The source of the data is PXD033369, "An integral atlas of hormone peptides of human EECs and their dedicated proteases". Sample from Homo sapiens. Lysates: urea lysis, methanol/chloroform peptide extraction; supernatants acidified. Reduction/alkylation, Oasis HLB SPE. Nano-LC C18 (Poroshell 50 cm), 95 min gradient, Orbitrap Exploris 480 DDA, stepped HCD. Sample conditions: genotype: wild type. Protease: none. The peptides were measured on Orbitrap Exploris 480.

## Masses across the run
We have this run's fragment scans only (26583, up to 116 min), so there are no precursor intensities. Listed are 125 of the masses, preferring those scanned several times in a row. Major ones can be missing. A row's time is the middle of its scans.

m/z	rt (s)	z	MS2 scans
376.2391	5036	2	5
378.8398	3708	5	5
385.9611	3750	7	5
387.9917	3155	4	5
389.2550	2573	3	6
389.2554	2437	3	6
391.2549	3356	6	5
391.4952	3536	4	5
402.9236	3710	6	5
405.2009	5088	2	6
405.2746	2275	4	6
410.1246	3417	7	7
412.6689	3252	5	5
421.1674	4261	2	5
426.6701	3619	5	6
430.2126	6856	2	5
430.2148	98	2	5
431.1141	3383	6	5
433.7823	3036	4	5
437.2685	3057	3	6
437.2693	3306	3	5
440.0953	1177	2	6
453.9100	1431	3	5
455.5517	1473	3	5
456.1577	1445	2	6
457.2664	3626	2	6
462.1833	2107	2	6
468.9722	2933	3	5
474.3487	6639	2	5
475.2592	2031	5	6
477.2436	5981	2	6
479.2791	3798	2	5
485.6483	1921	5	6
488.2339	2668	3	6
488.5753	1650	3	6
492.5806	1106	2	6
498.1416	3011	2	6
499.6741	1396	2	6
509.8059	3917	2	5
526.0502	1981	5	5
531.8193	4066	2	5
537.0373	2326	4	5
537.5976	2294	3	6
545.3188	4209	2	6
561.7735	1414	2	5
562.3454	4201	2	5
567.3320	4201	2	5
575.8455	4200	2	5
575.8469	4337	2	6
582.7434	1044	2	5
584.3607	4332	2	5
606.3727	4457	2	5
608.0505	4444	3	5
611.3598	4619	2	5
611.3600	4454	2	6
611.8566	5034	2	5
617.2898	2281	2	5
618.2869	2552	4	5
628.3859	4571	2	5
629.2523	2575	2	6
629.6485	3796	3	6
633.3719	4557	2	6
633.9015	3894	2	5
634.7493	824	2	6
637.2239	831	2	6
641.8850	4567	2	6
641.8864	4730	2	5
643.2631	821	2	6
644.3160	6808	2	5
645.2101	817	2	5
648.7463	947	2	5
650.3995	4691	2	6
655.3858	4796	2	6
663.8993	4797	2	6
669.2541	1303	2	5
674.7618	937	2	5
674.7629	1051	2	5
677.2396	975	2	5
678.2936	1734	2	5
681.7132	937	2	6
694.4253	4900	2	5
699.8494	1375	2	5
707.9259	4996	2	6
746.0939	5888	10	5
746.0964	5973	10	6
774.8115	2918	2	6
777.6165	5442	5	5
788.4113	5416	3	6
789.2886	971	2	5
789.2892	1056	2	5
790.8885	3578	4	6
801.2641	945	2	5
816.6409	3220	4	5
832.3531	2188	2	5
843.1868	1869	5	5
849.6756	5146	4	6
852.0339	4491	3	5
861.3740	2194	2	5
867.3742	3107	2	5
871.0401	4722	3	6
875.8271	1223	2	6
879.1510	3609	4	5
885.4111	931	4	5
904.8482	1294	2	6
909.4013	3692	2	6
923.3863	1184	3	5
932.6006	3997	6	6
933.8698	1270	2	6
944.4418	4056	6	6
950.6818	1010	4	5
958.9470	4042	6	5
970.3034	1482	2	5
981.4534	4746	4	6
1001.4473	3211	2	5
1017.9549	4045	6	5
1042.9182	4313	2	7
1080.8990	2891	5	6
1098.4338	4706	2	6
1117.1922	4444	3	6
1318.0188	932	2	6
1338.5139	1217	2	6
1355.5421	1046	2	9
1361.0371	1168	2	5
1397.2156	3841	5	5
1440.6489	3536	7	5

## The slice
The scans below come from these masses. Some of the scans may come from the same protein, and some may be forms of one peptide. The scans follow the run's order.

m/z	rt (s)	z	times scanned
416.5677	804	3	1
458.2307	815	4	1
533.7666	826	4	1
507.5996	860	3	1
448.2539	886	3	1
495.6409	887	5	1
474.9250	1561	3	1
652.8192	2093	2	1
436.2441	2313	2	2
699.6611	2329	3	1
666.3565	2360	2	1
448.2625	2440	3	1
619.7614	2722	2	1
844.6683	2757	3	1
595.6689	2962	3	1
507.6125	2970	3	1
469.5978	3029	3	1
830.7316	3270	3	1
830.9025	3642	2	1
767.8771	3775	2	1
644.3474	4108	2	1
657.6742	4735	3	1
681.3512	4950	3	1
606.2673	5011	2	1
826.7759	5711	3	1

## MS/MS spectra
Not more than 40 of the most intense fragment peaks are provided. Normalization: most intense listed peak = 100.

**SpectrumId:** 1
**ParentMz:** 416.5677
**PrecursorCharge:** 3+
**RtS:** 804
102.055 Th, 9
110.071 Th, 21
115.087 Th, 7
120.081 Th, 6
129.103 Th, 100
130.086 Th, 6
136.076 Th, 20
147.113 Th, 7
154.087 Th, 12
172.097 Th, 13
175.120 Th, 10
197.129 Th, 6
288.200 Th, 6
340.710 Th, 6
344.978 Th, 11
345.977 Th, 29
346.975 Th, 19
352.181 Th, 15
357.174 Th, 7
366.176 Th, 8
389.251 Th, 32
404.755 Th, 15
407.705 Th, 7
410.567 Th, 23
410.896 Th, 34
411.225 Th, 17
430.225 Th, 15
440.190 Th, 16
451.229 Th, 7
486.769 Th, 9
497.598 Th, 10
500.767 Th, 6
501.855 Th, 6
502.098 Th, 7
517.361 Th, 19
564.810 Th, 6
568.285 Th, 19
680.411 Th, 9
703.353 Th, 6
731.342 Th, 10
Top hit: [Gln->pyro-Glu]-QGRDKYKTLR (99%)
Matched peaks: 175.120: y1+, 288.200: y2+, 389.251: y3+, 680.411: y5+, 340.710: y5++, 404.755: y6++, 440.190: b4+, 568.285: b5+, 731.342: b6+, 366.176: b6++, 430.225: b7++, 357.174: b6-H2O++, 703.353: a6+, 410.567: parent-H2O+++, 410.896: parent-NH3+++, 136.076: immonium Y

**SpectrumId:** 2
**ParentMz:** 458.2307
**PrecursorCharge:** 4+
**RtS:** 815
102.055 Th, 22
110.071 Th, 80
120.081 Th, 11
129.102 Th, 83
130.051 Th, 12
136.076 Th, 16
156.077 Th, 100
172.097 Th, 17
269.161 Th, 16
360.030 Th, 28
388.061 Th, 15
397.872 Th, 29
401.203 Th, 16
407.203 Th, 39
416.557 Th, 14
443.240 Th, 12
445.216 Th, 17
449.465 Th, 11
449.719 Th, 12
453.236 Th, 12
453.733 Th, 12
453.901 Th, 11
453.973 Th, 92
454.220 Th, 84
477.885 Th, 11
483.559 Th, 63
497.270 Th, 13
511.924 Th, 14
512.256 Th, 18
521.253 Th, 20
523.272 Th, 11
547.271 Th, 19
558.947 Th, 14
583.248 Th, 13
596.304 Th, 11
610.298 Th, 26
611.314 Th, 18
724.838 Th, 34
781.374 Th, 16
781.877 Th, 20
Top hit: [Gln->pyro-Glu]-QARDENKRTHNDIIH (90%)
Matched peaks: 156.077: y1+, 269.161: y2+, 497.270: y4+, 611.314: y5+, 416.557: y10+++, 583.248: b5+, 610.298: b10++, 407.203: b10+++, 445.216: b11+++, 724.838: b12++, 483.559: b12+++, 781.374: b13++, 521.253: b13+++, 558.947: b14+++, 453.973: parent-NH3++++, 102.055: immonium E, 110.071: immonium H, 454.220: parent-NH3++++ iso1, 781.877: b13++ iso1

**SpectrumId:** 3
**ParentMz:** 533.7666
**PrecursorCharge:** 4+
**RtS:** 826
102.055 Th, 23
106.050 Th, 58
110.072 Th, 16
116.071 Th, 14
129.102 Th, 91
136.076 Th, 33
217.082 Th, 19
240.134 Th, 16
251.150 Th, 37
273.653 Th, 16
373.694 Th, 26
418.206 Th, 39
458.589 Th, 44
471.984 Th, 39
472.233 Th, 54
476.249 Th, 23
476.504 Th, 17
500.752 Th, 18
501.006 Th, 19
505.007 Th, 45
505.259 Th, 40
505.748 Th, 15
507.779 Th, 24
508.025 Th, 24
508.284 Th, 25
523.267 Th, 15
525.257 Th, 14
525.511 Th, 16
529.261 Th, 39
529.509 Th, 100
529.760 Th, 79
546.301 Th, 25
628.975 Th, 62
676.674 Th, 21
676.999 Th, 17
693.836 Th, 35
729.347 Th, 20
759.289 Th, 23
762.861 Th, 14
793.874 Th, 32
Top hit: DDRNEEKRITEAEKNER (90%)
Matched peaks: 418.206: y3+, 546.301: y4+, 273.653: y4++, 373.694: y6++, 458.589: y11+++, 476.249: y15++++, 505.007: y16++++, 759.289: b6+, 693.836: b11++, 729.347: b12++, 793.874: b13++, 529.261: parent-H2O++++, 529.509: parent-NH3++++, 102.055: immonium E, 476.504: y15++++ iso1, 505.259: y16++++ iso1, 529.760: parent-NH3++++ iso1

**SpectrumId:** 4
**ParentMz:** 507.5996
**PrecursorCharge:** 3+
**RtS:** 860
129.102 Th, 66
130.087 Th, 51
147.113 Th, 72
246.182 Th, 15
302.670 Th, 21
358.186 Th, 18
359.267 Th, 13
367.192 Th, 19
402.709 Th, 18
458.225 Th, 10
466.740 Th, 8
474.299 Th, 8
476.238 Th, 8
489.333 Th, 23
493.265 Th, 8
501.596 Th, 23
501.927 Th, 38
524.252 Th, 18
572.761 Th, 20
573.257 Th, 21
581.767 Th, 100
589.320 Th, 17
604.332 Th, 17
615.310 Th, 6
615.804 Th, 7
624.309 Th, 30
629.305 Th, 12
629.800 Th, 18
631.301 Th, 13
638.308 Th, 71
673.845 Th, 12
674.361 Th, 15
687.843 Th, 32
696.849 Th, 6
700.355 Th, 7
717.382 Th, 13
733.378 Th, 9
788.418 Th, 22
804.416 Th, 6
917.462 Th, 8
Top hit: [Gln->pyro-Glu]-QHRAKEAQDDLVK (99%)
Matched peaks: 147.113: y1+, 246.182: y2+, 359.267: y3+, 589.320: y5+, 717.382: y6+, 788.418: y7+, 917.462: y8+, 476.238: b4+, 604.332: b5+, 302.670: b5++, 733.378: b6+, 367.192: b6++, 804.416: b7+, 402.709: b7++, 466.740: b8++, 524.252: b9++, 581.767: b10++, 638.308: b11++, 687.843: b12++, 129.102: y1-H2O+, 130.087: y1-NH3+, 700.355: y6-NH3+, 458.225: b4-H2O+, 358.186: b6-H2O++, 572.761: b10-H2O++, 573.257: b10-NH3++, 629.305: b11-H2O++, 629.800: b11-NH3++, 501.596: parent-H2O+++, 501.927: parent-NH3+++

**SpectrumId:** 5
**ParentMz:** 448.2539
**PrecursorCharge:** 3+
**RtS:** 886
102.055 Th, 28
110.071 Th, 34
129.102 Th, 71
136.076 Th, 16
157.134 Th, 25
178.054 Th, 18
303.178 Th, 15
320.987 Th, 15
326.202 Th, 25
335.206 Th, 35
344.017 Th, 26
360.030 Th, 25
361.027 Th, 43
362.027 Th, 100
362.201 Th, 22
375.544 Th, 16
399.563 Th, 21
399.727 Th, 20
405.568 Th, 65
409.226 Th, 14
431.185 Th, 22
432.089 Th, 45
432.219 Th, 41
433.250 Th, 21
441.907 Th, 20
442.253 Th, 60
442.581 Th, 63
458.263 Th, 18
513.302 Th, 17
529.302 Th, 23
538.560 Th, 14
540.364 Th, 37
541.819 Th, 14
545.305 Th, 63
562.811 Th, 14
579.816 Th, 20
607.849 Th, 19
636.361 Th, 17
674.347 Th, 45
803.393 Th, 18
Top hit: ALRAKEELERQ (99%)
Matched peaks: 303.178: y2+, 432.219: y3+, 545.305: y4+, 674.347: y5+, 803.393: y6+, 579.816: y9++, 636.361: y10++, 540.364: b5+, 335.206: b6++, 399.727: b7++, 326.202: b6-H2O++, 157.134: a2+, 442.253: parent-H2O+++, 442.581: parent-NH3+++, 102.055: immonium E

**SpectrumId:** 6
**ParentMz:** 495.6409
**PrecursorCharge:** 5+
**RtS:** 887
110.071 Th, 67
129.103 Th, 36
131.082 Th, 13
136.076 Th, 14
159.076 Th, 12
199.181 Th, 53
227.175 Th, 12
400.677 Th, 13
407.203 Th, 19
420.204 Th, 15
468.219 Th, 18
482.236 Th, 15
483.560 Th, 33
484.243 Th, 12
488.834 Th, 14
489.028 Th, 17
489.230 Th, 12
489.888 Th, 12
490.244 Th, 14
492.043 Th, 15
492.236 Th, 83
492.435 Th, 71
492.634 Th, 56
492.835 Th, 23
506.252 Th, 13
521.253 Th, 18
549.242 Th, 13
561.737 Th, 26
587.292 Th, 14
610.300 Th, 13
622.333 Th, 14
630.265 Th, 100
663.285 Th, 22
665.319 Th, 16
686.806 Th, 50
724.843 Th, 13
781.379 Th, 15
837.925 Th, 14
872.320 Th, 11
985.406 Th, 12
Against scan 2, the neutral mass is about 644.27 Da heavier. The peaks in common include that scan's b10++, b10+++, b12++, b12+++, b13++ and b13+++.
Top hit: [Gln->pyro-Glu]-QARDENKRTHNDIIHNENMR (90%)
Matched peaks: 420.204: y3+, 549.242: y4+, 663.285: y5+, 400.677: y6++, 610.300: b10++, 407.203: b10+++, 724.843: b12++, 483.560: b12+++, 781.379: b13++, 521.253: b13+++, 837.925: b14++, 482.236: b8-H2O++, 492.043: parent-H2O^5, 492.236: parent-NH3^5, 110.071: immonium H, 492.435: parent-NH3^5 iso1, 492.634: parent-NH3^5 iso2, 492.835: parent-NH3^5 iso3

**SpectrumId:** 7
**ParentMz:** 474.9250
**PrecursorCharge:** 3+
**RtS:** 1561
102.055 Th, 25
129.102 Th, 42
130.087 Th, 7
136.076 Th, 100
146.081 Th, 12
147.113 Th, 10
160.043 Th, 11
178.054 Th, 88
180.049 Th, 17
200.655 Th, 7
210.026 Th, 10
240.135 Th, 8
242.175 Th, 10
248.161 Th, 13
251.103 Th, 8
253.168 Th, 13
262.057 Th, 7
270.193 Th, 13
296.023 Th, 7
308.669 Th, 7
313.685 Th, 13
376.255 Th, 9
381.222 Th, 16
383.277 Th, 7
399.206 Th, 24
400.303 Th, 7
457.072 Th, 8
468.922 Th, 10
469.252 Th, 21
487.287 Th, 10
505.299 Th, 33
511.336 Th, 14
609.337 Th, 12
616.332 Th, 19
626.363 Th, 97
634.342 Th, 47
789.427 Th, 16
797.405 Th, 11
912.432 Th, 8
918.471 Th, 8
Top hit: LRLQDYEEKTK (99%)
Matched peaks: 147.113: y1+, 248.161: y2+, 376.255: y3+, 505.299: y4+, 634.342: y5+, 797.405: y6+, 399.206: y6++, 912.432: y7+, 270.193: b2+, 383.277: b3+, 511.336: b4+, 626.363: b5+, 313.685: b5++, 789.427: b6+, 918.471: b7+, 129.102: y1-H2O+, 130.087: y1-NH3+, 487.287: y4-H2O+, 616.332: y5-H2O+, 308.669: y5-H2O++, 253.168: b2-NH3+, 609.337: b5-NH3+, 468.922: parent-H2O+++, 469.252: parent-NH3+++, 102.055: immonium E, 136.076: immonium Y

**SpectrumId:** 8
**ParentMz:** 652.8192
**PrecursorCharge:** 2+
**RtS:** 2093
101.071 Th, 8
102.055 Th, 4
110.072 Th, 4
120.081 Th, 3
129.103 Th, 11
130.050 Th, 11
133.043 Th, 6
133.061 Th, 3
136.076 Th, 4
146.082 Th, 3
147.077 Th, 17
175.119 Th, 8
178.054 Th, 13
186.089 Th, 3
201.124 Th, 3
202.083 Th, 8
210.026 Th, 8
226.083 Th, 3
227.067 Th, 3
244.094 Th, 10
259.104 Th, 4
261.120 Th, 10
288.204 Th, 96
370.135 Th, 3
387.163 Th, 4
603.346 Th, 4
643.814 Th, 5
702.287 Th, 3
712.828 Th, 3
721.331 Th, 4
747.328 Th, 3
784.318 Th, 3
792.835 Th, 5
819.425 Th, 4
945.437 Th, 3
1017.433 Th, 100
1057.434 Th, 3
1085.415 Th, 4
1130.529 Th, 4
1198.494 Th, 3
Top hit: [Gln->pyro-Glu]-QMSRSEVTDLR (90%)
Matched peaks: 175.119: y1+, 288.204: y2+, 603.346: y5+, 819.425: y7+, 702.287: b6+, 1017.433: b9+, 1130.529: b10+, 784.318: b7-NH3+, 643.814: parent-H2O++, 201.124: internal VT, 101.071: immonium Q, 102.055: immonium E

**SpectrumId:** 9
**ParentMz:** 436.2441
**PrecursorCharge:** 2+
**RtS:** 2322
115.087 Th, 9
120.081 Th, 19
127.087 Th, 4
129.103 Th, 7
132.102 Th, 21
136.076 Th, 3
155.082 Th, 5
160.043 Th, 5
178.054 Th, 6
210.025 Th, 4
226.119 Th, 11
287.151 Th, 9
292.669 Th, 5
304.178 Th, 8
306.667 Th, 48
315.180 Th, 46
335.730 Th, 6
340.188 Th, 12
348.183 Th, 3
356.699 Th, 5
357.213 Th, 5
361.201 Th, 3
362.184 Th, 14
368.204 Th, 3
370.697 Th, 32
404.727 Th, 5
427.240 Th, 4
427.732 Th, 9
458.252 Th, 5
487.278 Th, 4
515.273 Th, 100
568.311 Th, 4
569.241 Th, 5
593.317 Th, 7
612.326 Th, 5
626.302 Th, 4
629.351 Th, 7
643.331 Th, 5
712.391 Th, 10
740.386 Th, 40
Top hit: none found

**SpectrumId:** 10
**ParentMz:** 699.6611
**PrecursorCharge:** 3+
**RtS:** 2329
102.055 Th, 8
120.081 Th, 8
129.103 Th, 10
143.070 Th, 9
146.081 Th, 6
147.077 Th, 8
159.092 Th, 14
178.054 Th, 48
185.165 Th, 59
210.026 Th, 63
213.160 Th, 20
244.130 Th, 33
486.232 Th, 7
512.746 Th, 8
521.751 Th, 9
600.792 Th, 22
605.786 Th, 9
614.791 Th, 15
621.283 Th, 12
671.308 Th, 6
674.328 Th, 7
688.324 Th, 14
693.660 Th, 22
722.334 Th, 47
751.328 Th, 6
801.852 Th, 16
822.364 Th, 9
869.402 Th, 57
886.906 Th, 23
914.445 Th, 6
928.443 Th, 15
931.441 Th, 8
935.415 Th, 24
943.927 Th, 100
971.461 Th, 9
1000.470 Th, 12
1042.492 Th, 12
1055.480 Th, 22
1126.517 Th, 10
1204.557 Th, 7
Top hit: EQNRKDAEAWFTSRTEE (90%)
Matched peaks: 621.283: y5+, 722.334: y6+, 869.402: y7+, 1055.480: y8+, 1126.517: y9+, 971.461: b8+, 486.232: b8++, 1042.492: b9+, 521.751: b9++, 614.791: b10++, 688.324: b11++, 512.746: b9-H2O++, 605.786: b10-H2O++, 102.055: a1+, 693.660: parent-H2O+++, 120.081: immonium F, 159.092: immonium W

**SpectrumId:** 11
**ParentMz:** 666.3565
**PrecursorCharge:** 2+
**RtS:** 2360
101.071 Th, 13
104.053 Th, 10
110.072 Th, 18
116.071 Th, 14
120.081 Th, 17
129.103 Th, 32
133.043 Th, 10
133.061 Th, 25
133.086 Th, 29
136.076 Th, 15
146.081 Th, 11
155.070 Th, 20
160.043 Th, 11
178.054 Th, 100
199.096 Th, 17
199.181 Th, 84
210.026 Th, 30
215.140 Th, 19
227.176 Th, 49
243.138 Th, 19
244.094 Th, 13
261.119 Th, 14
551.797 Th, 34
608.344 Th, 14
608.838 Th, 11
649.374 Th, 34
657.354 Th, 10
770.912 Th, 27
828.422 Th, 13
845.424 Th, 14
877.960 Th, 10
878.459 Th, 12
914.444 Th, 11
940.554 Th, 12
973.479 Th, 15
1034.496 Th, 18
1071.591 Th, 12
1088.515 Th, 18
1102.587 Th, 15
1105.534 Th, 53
Top hit: LLAGNEKLTMQN (90%)
Matched peaks: 133.061: y1+, 261.119: y2+, 1034.496: y9+, 1105.534: y10+, 227.176: b2+, 940.554: b9+, 1071.591: b10+, 244.094: y2-NH3+, 845.424: y7-H2O+, 1088.515: y10-NH3+, 199.181: a2+, 657.354: parent-H2O++, 101.071: immonium Q, 104.053: immonium M

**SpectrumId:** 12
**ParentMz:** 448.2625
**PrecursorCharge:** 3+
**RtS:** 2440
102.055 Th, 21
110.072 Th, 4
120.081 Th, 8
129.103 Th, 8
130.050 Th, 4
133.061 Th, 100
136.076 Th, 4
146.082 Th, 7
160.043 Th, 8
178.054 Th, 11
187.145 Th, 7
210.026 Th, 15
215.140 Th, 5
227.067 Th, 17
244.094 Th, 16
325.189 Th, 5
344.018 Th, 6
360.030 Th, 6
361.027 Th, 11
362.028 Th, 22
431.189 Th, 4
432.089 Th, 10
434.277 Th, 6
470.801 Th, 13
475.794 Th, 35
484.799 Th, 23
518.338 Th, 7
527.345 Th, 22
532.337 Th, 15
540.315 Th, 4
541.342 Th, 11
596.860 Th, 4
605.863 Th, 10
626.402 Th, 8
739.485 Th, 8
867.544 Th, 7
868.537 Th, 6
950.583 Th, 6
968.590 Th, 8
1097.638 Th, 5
Top hit: LRDKILGATIEN (99%)
Matched peaks: 133.061: y1+, 626.402: b5+, 739.485: b6+, 867.544: b8+, 434.277: b8++, 968.590: b9+, 484.799: b9++, 541.342: b10++, 605.863: b11++, 244.094: y2-H2O+, 950.583: b9-H2O+, 475.794: b9-H2O++, 532.337: b10-H2O++, 596.860: b11-H2O++, 187.145: internal TI-CO, 215.140: internal TI, 102.055: immonium E

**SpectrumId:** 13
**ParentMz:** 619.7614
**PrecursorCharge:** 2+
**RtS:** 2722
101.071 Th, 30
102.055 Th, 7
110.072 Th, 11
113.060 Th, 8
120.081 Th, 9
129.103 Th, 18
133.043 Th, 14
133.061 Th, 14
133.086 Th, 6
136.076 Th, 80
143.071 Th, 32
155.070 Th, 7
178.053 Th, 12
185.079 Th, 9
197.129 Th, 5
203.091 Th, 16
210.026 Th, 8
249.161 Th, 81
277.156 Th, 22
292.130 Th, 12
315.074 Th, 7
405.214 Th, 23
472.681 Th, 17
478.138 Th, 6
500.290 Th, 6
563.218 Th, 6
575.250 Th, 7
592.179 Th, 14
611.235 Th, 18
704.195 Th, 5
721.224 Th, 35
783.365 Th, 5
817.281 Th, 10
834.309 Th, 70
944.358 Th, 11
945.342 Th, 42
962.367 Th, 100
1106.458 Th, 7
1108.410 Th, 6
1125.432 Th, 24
Top hit: LYQNEVEDDD-[Amidated] (90%)
Matched peaks: 133.061: y1+, 834.309: y7+, 962.367: y8+, 1125.432: y9+, 277.156: b2+, 405.214: b3+, 1106.458: b9+, 817.281: y7-NH3+, 944.358: y8-H2O+, 945.342: y8-NH3+, 1108.410: y9-NH3+, 249.161: a2+, 292.130: internal YQ, 101.071: immonium Q, 102.055: immonium E, 136.076: immonium Y

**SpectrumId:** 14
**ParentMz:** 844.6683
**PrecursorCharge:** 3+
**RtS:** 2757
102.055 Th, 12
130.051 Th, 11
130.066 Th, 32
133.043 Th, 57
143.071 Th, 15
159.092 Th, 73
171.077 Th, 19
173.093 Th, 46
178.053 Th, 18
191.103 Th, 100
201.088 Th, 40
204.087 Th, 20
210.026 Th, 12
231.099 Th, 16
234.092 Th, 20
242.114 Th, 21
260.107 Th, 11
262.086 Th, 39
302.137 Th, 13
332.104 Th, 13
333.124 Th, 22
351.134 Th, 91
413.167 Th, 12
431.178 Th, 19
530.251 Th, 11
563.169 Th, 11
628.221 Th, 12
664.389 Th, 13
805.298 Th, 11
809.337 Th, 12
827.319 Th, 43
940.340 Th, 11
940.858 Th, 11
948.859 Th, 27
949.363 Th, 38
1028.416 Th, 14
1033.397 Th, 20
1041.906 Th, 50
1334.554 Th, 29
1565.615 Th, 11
Top hit: AETEVDC[Carbamidomethyl]NRC[Carbamidomethyl]VC[Carbamidomethyl]AC[Carbamidomethyl]GNWVC[Carbamidomethyl]TA (99%)
Matched peaks: 191.103: y2+, 351.134: y3+, 201.088: b2+, 302.137: b3+, 431.178: b4+, 530.251: b5+, 805.298: b7+, 1334.554: b11+, 1565.615: b13+, 948.859: b16++, 1041.906: b17++, 333.124: y3-H2O+, 949.363: y8-H2O+, 413.167: b4-H2O+, 940.340: b16-NH3++, 1033.397: b17-NH3++, 173.093: a2+, 231.099: internal ET, 234.092: internal C[Carbamidomethyl]T-CO, 260.107: internal C[Carbamidomethyl]V, 262.086: internal C[Carbamidomethyl]T, 332.104: internal C[Carbamidomethyl]GN, 102.055: immonium E, 133.043: immonium C(cam), 159.092: immonium W

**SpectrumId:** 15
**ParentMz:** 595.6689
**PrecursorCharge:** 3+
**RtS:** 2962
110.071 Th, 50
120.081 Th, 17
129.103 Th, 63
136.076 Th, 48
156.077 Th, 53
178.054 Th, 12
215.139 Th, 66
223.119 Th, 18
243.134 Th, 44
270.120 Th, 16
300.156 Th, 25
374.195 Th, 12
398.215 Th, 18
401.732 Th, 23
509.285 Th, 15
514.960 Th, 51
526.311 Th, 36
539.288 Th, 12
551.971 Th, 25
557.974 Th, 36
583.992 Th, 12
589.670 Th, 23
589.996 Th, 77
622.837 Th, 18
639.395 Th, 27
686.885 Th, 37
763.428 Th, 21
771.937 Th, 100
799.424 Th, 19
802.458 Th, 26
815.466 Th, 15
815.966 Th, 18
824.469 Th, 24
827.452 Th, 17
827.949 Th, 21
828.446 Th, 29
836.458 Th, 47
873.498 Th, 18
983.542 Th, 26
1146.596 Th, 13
Top hit: IEGLKEELAYLKKNH (99%)
Matched peaks: 156.077: y1+, 270.120: y2+, 398.215: y3+, 526.311: y4+, 639.395: y5+, 802.458: y6+, 401.732: y6++, 873.498: y7+, 622.837: y10++, 686.885: y11++, 771.937: y13++, 514.960: y13+++, 836.458: y14++, 557.974: y14+++, 243.134: b2+, 300.156: b3+, 799.424: b7+, 983.542: b9+, 1146.596: b10+, 815.466: b14++, 509.285: y4-NH3+, 763.428: y13-NH3++, 827.452: y14-H2O++, 827.949: y14-NH3++, 215.139: a2+, 589.670: parent-H2O+++, 589.996: parent-NH3+++, 110.071: immonium H, 136.076: immonium Y, 815.966: b14++ iso1, 828.446: y14-NH3++ iso1

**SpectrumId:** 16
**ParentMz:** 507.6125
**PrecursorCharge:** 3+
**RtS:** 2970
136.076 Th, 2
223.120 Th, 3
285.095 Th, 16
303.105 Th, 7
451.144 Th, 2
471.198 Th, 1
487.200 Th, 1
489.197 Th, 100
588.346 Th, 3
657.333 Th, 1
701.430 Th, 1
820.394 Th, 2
Top hit: NDRLASYLDKVRA (90%)
Matched peaks: 588.346: y5+, 701.430: y6+, 657.333: b6+, 820.394: b7+, 136.076: immonium Y

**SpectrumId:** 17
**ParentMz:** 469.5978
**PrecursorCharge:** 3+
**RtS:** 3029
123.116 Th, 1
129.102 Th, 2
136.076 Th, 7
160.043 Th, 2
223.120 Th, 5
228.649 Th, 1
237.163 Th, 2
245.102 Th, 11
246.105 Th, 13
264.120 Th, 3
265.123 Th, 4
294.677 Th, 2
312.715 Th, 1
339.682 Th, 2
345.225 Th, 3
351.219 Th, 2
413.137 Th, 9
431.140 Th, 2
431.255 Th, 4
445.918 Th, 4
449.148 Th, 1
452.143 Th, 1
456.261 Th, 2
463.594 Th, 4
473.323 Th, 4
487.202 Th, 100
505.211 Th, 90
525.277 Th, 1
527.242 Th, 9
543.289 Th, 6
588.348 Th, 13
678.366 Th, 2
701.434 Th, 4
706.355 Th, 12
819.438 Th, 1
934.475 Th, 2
Against scan 16, this peptide measures about 114.04 Da lighter. Shared peaks include scan 16's y5+ and y6+. Shifted by that mass: that scan's b6+ to 543.289 (b5+ here), b7+ to 706.355 (b6+ here).
Top hit: DRLASYLDKVRA (99%)
Matched peaks: 345.225: y3+, 473.323: y4+, 237.163: y4++, 588.348: y5+, 294.677: y5++, 701.434: y6+, 351.219: y6++, 431.255: y11+++, 456.261: b4+, 543.289: b5+, 706.355: b6+, 819.438: b7+, 934.475: b8+, 228.649: y4-NH3++, 525.277: b5-H2O+, 463.594: parent-H2O+++, 136.076: immonium Y

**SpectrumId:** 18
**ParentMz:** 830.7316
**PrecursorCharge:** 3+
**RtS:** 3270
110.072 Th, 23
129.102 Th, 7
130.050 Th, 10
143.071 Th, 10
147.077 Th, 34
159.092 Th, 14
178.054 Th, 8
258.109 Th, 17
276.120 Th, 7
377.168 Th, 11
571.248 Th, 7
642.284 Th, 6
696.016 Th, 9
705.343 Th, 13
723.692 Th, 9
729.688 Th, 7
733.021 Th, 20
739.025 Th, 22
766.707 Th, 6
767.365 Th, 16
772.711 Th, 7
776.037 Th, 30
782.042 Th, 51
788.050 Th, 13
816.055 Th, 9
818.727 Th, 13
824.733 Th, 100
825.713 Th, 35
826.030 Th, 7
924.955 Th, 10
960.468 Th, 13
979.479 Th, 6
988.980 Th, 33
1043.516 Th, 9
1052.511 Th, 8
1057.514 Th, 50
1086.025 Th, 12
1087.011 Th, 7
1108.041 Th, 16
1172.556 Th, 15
Top hit: EAWFTSRTEELNREVAGHTEQ (90%)
Matched peaks: 147.077: y1+, 276.120: y2+, 377.168: y3+, 571.248: y5+, 642.284: y6+, 1052.511: y18++, 924.955: b15++, 960.468: b16++, 988.980: b17++, 1057.514: b18++, 1108.041: b19++, 1172.556: b20++, 130.050: y1-NH3+, 258.109: y2-H2O+, 1043.516: y18-H2O++, 824.733: parent-H2O+++, 110.072: immonium H, 159.092: immonium W

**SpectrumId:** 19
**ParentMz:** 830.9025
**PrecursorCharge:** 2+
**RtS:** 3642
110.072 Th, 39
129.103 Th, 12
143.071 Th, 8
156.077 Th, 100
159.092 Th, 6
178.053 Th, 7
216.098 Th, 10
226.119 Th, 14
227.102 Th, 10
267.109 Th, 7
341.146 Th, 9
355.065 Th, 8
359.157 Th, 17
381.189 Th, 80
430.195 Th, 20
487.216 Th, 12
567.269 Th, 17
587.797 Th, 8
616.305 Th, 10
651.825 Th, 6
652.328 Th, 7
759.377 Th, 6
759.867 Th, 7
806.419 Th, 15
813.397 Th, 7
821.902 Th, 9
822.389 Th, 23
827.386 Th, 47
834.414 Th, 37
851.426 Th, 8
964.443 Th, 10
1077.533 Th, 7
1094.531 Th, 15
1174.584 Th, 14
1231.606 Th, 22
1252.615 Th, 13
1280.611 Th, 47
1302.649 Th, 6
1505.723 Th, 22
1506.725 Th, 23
Top hit: [Acetyl]-TTNAGPLHPYWPQH (99%)
Matched peaks: 156.077: y1+, 381.189: y3+, 567.269: y4+, 827.386: y6+, 964.443: y7+, 1077.533: y8+, 1174.584: y9+, 587.797: y9++, 1231.606: y10+, 616.305: y10++, 1302.649: y11+, 651.825: y11++, 759.377: y13++, 359.157: b3+, 430.195: b4+, 487.216: b5+, 834.414: b8+, 1094.531: b10+, 1280.611: b11+, 1505.723: b13+, 267.109: y2-NH3+, 227.102: b2-H2O+, 341.146: b3-H2O+, 806.419: a8+, 1252.615: a11+, 821.902: parent-H2O++, 822.389: parent-NH3++, 216.098: internal TN, 226.119: internal PQ, 110.072: immonium H, 159.092: immonium W, 652.328: y11++ iso1, 1506.725: b13+ iso1

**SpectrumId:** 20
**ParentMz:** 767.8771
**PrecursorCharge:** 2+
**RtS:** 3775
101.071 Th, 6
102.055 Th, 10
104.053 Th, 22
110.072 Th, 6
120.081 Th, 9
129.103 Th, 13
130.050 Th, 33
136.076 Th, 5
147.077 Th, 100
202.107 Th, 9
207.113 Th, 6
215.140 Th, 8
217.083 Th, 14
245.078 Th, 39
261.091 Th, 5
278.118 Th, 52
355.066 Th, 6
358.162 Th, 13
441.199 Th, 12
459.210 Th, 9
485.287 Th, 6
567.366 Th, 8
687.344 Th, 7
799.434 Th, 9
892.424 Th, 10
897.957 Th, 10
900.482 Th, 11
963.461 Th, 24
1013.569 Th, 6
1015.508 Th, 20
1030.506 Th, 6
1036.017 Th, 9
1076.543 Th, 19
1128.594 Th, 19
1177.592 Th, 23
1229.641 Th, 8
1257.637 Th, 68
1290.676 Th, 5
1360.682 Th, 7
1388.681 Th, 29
Top hit: DELTLARTDLEMQ (99%)
Matched peaks: 147.077: y1+, 278.118: y2+, 892.424: y7+, 963.461: y8+, 1076.543: y9+, 1177.592: y10+, 1290.676: y11+, 245.078: b2+, 358.162: b3+, 459.210: b4+, 799.434: b7+, 900.482: b8+, 1015.508: b9+, 1128.594: b10+, 1257.637: b11+, 1388.681: b12+, 130.050: y1-NH3+, 261.091: y2-NH3+, 441.199: b4-H2O+, 217.083: a2+, 1229.641: a11+, 1360.682: a12+, 215.140: internal LT, 101.071: immonium Q, 102.055: immonium E, 104.053: immonium M

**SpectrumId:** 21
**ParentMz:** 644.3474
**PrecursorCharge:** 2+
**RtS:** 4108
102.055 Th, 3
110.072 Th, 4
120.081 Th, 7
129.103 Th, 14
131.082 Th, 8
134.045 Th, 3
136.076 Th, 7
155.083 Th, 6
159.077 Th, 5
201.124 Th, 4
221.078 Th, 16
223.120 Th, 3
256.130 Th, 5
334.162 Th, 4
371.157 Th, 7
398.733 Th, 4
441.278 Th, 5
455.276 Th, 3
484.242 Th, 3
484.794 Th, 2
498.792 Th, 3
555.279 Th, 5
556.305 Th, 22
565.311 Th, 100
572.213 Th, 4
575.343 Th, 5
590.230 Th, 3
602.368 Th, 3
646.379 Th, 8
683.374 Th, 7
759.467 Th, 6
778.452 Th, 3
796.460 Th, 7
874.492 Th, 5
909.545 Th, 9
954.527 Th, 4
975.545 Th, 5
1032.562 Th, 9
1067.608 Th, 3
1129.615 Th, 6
Top hit: SAPGTDLAKILSD (99%)
Matched peaks: 134.045: y1+, 221.078: y2+, 334.162: y3+, 575.343: y5+, 646.379: y6+, 759.467: y7+, 874.492: y8+, 975.545: y9+, 1032.562: y10+, 1129.615: y11+, 565.311: y11++, 159.077: b2+, 256.130: b3+, 954.527: b10+, 1067.608: b11+, 556.305: y11-H2O++, 131.082: a2+, 155.083: internal PG, 201.124: internal LS, 371.157: internal PGTD, 484.242: internal PGTDL, 555.279: internal PGTDLA

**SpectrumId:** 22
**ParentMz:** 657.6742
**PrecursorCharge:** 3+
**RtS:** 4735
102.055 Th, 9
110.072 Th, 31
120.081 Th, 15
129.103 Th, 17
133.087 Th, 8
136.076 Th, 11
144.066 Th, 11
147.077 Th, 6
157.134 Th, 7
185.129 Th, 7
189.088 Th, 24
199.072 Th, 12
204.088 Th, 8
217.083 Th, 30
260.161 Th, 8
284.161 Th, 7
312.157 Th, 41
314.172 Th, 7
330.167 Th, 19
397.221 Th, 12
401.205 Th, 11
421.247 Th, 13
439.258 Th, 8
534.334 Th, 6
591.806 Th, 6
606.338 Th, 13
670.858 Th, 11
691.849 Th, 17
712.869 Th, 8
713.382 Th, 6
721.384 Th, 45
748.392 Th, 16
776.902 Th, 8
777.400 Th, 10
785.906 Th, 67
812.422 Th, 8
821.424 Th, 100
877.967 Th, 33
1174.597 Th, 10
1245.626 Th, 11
Top hit: DTLAETEARFGAQLAHIQ (99%)
Matched peaks: 147.077: y1+, 260.161: y2+, 397.221: y3+, 606.338: y11++, 670.858: y12++, 721.384: y13++, 785.906: y14++, 821.424: y15++, 877.967: y16++, 217.083: b2+, 330.167: b3+, 401.205: b4+, 712.869: y13-NH3++, 776.902: y14-H2O++, 812.422: y15-H2O++, 199.072: b2-H2O+, 312.157: b3-H2O+, 189.088: a2+, 157.134: internal LA-CO, 185.129: internal LA, 314.172: internal LAE, 102.055: immonium E, 110.072: immonium H, 120.081: immonium F, 777.400: y14-H2O++ iso1

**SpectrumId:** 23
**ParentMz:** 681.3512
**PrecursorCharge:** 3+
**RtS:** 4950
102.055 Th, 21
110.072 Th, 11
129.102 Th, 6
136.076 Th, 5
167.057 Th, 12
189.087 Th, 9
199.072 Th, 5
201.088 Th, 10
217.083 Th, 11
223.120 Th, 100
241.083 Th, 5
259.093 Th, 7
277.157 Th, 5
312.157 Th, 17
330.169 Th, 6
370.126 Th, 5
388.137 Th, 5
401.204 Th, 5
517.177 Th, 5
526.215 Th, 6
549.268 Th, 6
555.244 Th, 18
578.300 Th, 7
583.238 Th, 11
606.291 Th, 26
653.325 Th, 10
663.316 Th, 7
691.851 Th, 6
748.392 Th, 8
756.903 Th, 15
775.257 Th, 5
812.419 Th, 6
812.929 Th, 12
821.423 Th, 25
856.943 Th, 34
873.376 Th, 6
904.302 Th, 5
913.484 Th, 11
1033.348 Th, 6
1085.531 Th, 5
Relative to scan 22, the neutral mass is about 71.03 Da heavier. Recurring here: scan 22's b2+, b3+ and b4+. Shifted by that mass, divided by the ion's charge: scan 22's y13++ to 756.903 (y14++ here), y14++ to 821.423 (y15++ here), y15++ to 856.943 (y16++ here), y16++ to 913.484 (y17++ here).
Top hit: DTLAETEARFGAQLAHIQA (60%); or another sequence or form (40%)
Matched peaks: 756.903: y14++, 821.423: y15++, 856.943: y16++, 913.484: y17++, 217.083: b2+, 330.169: b3+, 401.204: b4+, 201.088: y2-NH3+, 748.392: y14-NH3++, 812.419: y15-H2O++, 199.072: b2-H2O+, 312.157: b3-H2O+, 189.087: a2+, 102.055: immonium E, 110.072: immonium H

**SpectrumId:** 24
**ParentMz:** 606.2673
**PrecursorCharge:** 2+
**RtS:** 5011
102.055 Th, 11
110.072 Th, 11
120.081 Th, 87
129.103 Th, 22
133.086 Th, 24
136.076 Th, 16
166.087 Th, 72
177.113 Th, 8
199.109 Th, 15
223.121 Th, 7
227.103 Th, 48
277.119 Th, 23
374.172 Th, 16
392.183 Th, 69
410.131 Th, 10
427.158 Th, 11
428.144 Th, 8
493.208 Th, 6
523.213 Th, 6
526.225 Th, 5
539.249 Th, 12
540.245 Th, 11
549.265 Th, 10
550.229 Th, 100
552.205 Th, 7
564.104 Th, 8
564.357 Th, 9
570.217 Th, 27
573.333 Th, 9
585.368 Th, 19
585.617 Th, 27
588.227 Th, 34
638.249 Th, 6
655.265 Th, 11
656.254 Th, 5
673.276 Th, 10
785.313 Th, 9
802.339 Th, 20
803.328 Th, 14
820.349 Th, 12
Top hit: DGNGTIDFPEF (90%)
Matched peaks: 166.087: y1+, 392.183: y3+, 539.249: y4+, 673.276: b7+, 820.349: b8+, 277.119: y2-H2O+, 374.172: y3-H2O+, 427.158: b5-H2O+, 428.144: b5-NH3+, 540.245: b6-H2O+, 655.265: b7-H2O+, 656.254: b7-NH3+, 802.339: b8-H2O+, 803.328: b8-NH3+, 199.109: internal PE-CO, 227.103: internal PE, 102.055: immonium E, 120.081: immonium F

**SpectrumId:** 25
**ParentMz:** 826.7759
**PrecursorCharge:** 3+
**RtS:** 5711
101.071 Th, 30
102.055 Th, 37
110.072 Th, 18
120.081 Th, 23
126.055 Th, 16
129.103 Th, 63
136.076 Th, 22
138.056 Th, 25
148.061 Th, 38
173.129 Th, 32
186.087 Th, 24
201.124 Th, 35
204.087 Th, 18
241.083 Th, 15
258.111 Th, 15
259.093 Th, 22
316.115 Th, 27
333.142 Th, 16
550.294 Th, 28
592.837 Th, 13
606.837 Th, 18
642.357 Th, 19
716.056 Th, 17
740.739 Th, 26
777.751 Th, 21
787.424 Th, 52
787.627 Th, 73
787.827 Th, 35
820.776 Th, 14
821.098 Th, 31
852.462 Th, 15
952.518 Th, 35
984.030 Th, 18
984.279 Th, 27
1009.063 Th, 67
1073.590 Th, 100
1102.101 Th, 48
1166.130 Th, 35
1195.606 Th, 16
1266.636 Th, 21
Top hit: DIKSRLEQEIATYRSLLEGQE (90%)
Matched peaks: 148.061: y1+, 333.142: y3+, 1195.606: y10+, 1266.636: y11+, 550.294: b9++, 606.837: b10++, 642.357: b11++, 852.462: b14++, 952.518: b16++, 1009.063: b17++, 1073.590: b18++, 1102.101: b19++, 1166.130: b20++, 258.111: y2-H2O+, 259.093: y2-NH3+, 316.115: y3-NH3+, 201.124: a2+, 820.776: parent-H2O+++, 821.098: parent-NH3+++, 186.087: internal GQ, 101.071: immonium Q, 102.055: immonium E, 136.076: immonium Y

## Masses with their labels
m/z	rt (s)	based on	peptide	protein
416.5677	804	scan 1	[Gln->pyro-Glu]-QGRDKYKTLR	EZR
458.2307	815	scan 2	[Gln->pyro-Glu]-QARDENKRTHNDIIH	EZR
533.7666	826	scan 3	DDRNEEKRITEAEKNER	EZR
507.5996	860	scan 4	[Gln->pyro-Glu]-QHRAKEAQDDLVK	EZR
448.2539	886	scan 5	ALRAKEELERQ	EZR
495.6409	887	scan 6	[Gln->pyro-Glu]-QARDENKRTHNDIIHNENMR	EZR
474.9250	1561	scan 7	LRLQDYEEKTK	EZR
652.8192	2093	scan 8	[Gln->pyro-Glu]-QMSRSEVTDLR	KRT19 (or a close relative)
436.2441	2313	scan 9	no label	-
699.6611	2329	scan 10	EQNRKDAEAWFTSRTEE	KRT19 (or a close relative)
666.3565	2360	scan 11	LLAGNEKLTMQN	KRT19 (or a close relative)
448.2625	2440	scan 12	LRDKILGATIEN	KRT19 (or a close relative)
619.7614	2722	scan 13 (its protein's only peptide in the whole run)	LYQNEVEDDD-[Amidated]	STOX1 (rests on one peptide)
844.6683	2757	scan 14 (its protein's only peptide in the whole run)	AETEVDC[Carbamidomethyl]NRC[Carbamidomethyl]VC[Carbamidomethyl]AC[Carbamidomethyl]GNWVC[Carbamidomethyl]TA	FSTL1 (rests on one peptide)
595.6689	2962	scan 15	IEGLKEELAYLKKNH	KRT19 (or a close relative)
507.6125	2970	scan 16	NDRLASYLDKVRA	KRT19 (or a close relative)
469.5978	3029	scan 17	DRLASYLDKVRA	KRT19 (or a close relative)
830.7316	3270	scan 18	EAWFTSRTEELNREVAGHTEQ	KRT19 (or a close relative)
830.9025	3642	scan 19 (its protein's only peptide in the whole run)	[Acetyl]-TTNAGPLHPYWPQH	EBP (rests on one peptide)
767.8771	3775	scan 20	DELTLARTDLEMQ	KRT19 (or a close relative)
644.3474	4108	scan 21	SAPGTDLAKILSD	KRT19 (or a close relative)
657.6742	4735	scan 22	DTLAETEARFGAQLAHIQ	KRT19 (or a close relative)
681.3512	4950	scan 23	DTLAETEARFGAQLAHIQA (uncertain)	KRT19 (or a close relative), if the peptide is right
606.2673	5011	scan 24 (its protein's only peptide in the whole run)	DGNGTIDFPEF	CALM1 (rests on one peptide)
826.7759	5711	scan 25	DIKSRLEQEIATYRSLLEGQE	KRT19 (or a close relative)

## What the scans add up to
- Scans 1, 2, 3, 4, 5, 6 and 7: 7 peptides of Ezrin (EZR, P15311). These scans cover residues 349-359, 396-406, 446-458, 510-526 and 540-569 of its 586 residues.
- Scans 8, 10, 11, 12, 15, 16, 17, 18, 20, 21, 22 and 25: 12 peptides of Keratin, type I cytoskeletal 19 (KRT19, P08727). These scans cover residues 75-86, 88-100, 137-148, 191-218, 239-251, 261-288, 290-300, 322-339 and 368-388 of its 400 residues. 3 of the peptides could also come from a close relative. Scan 23 may belong here too.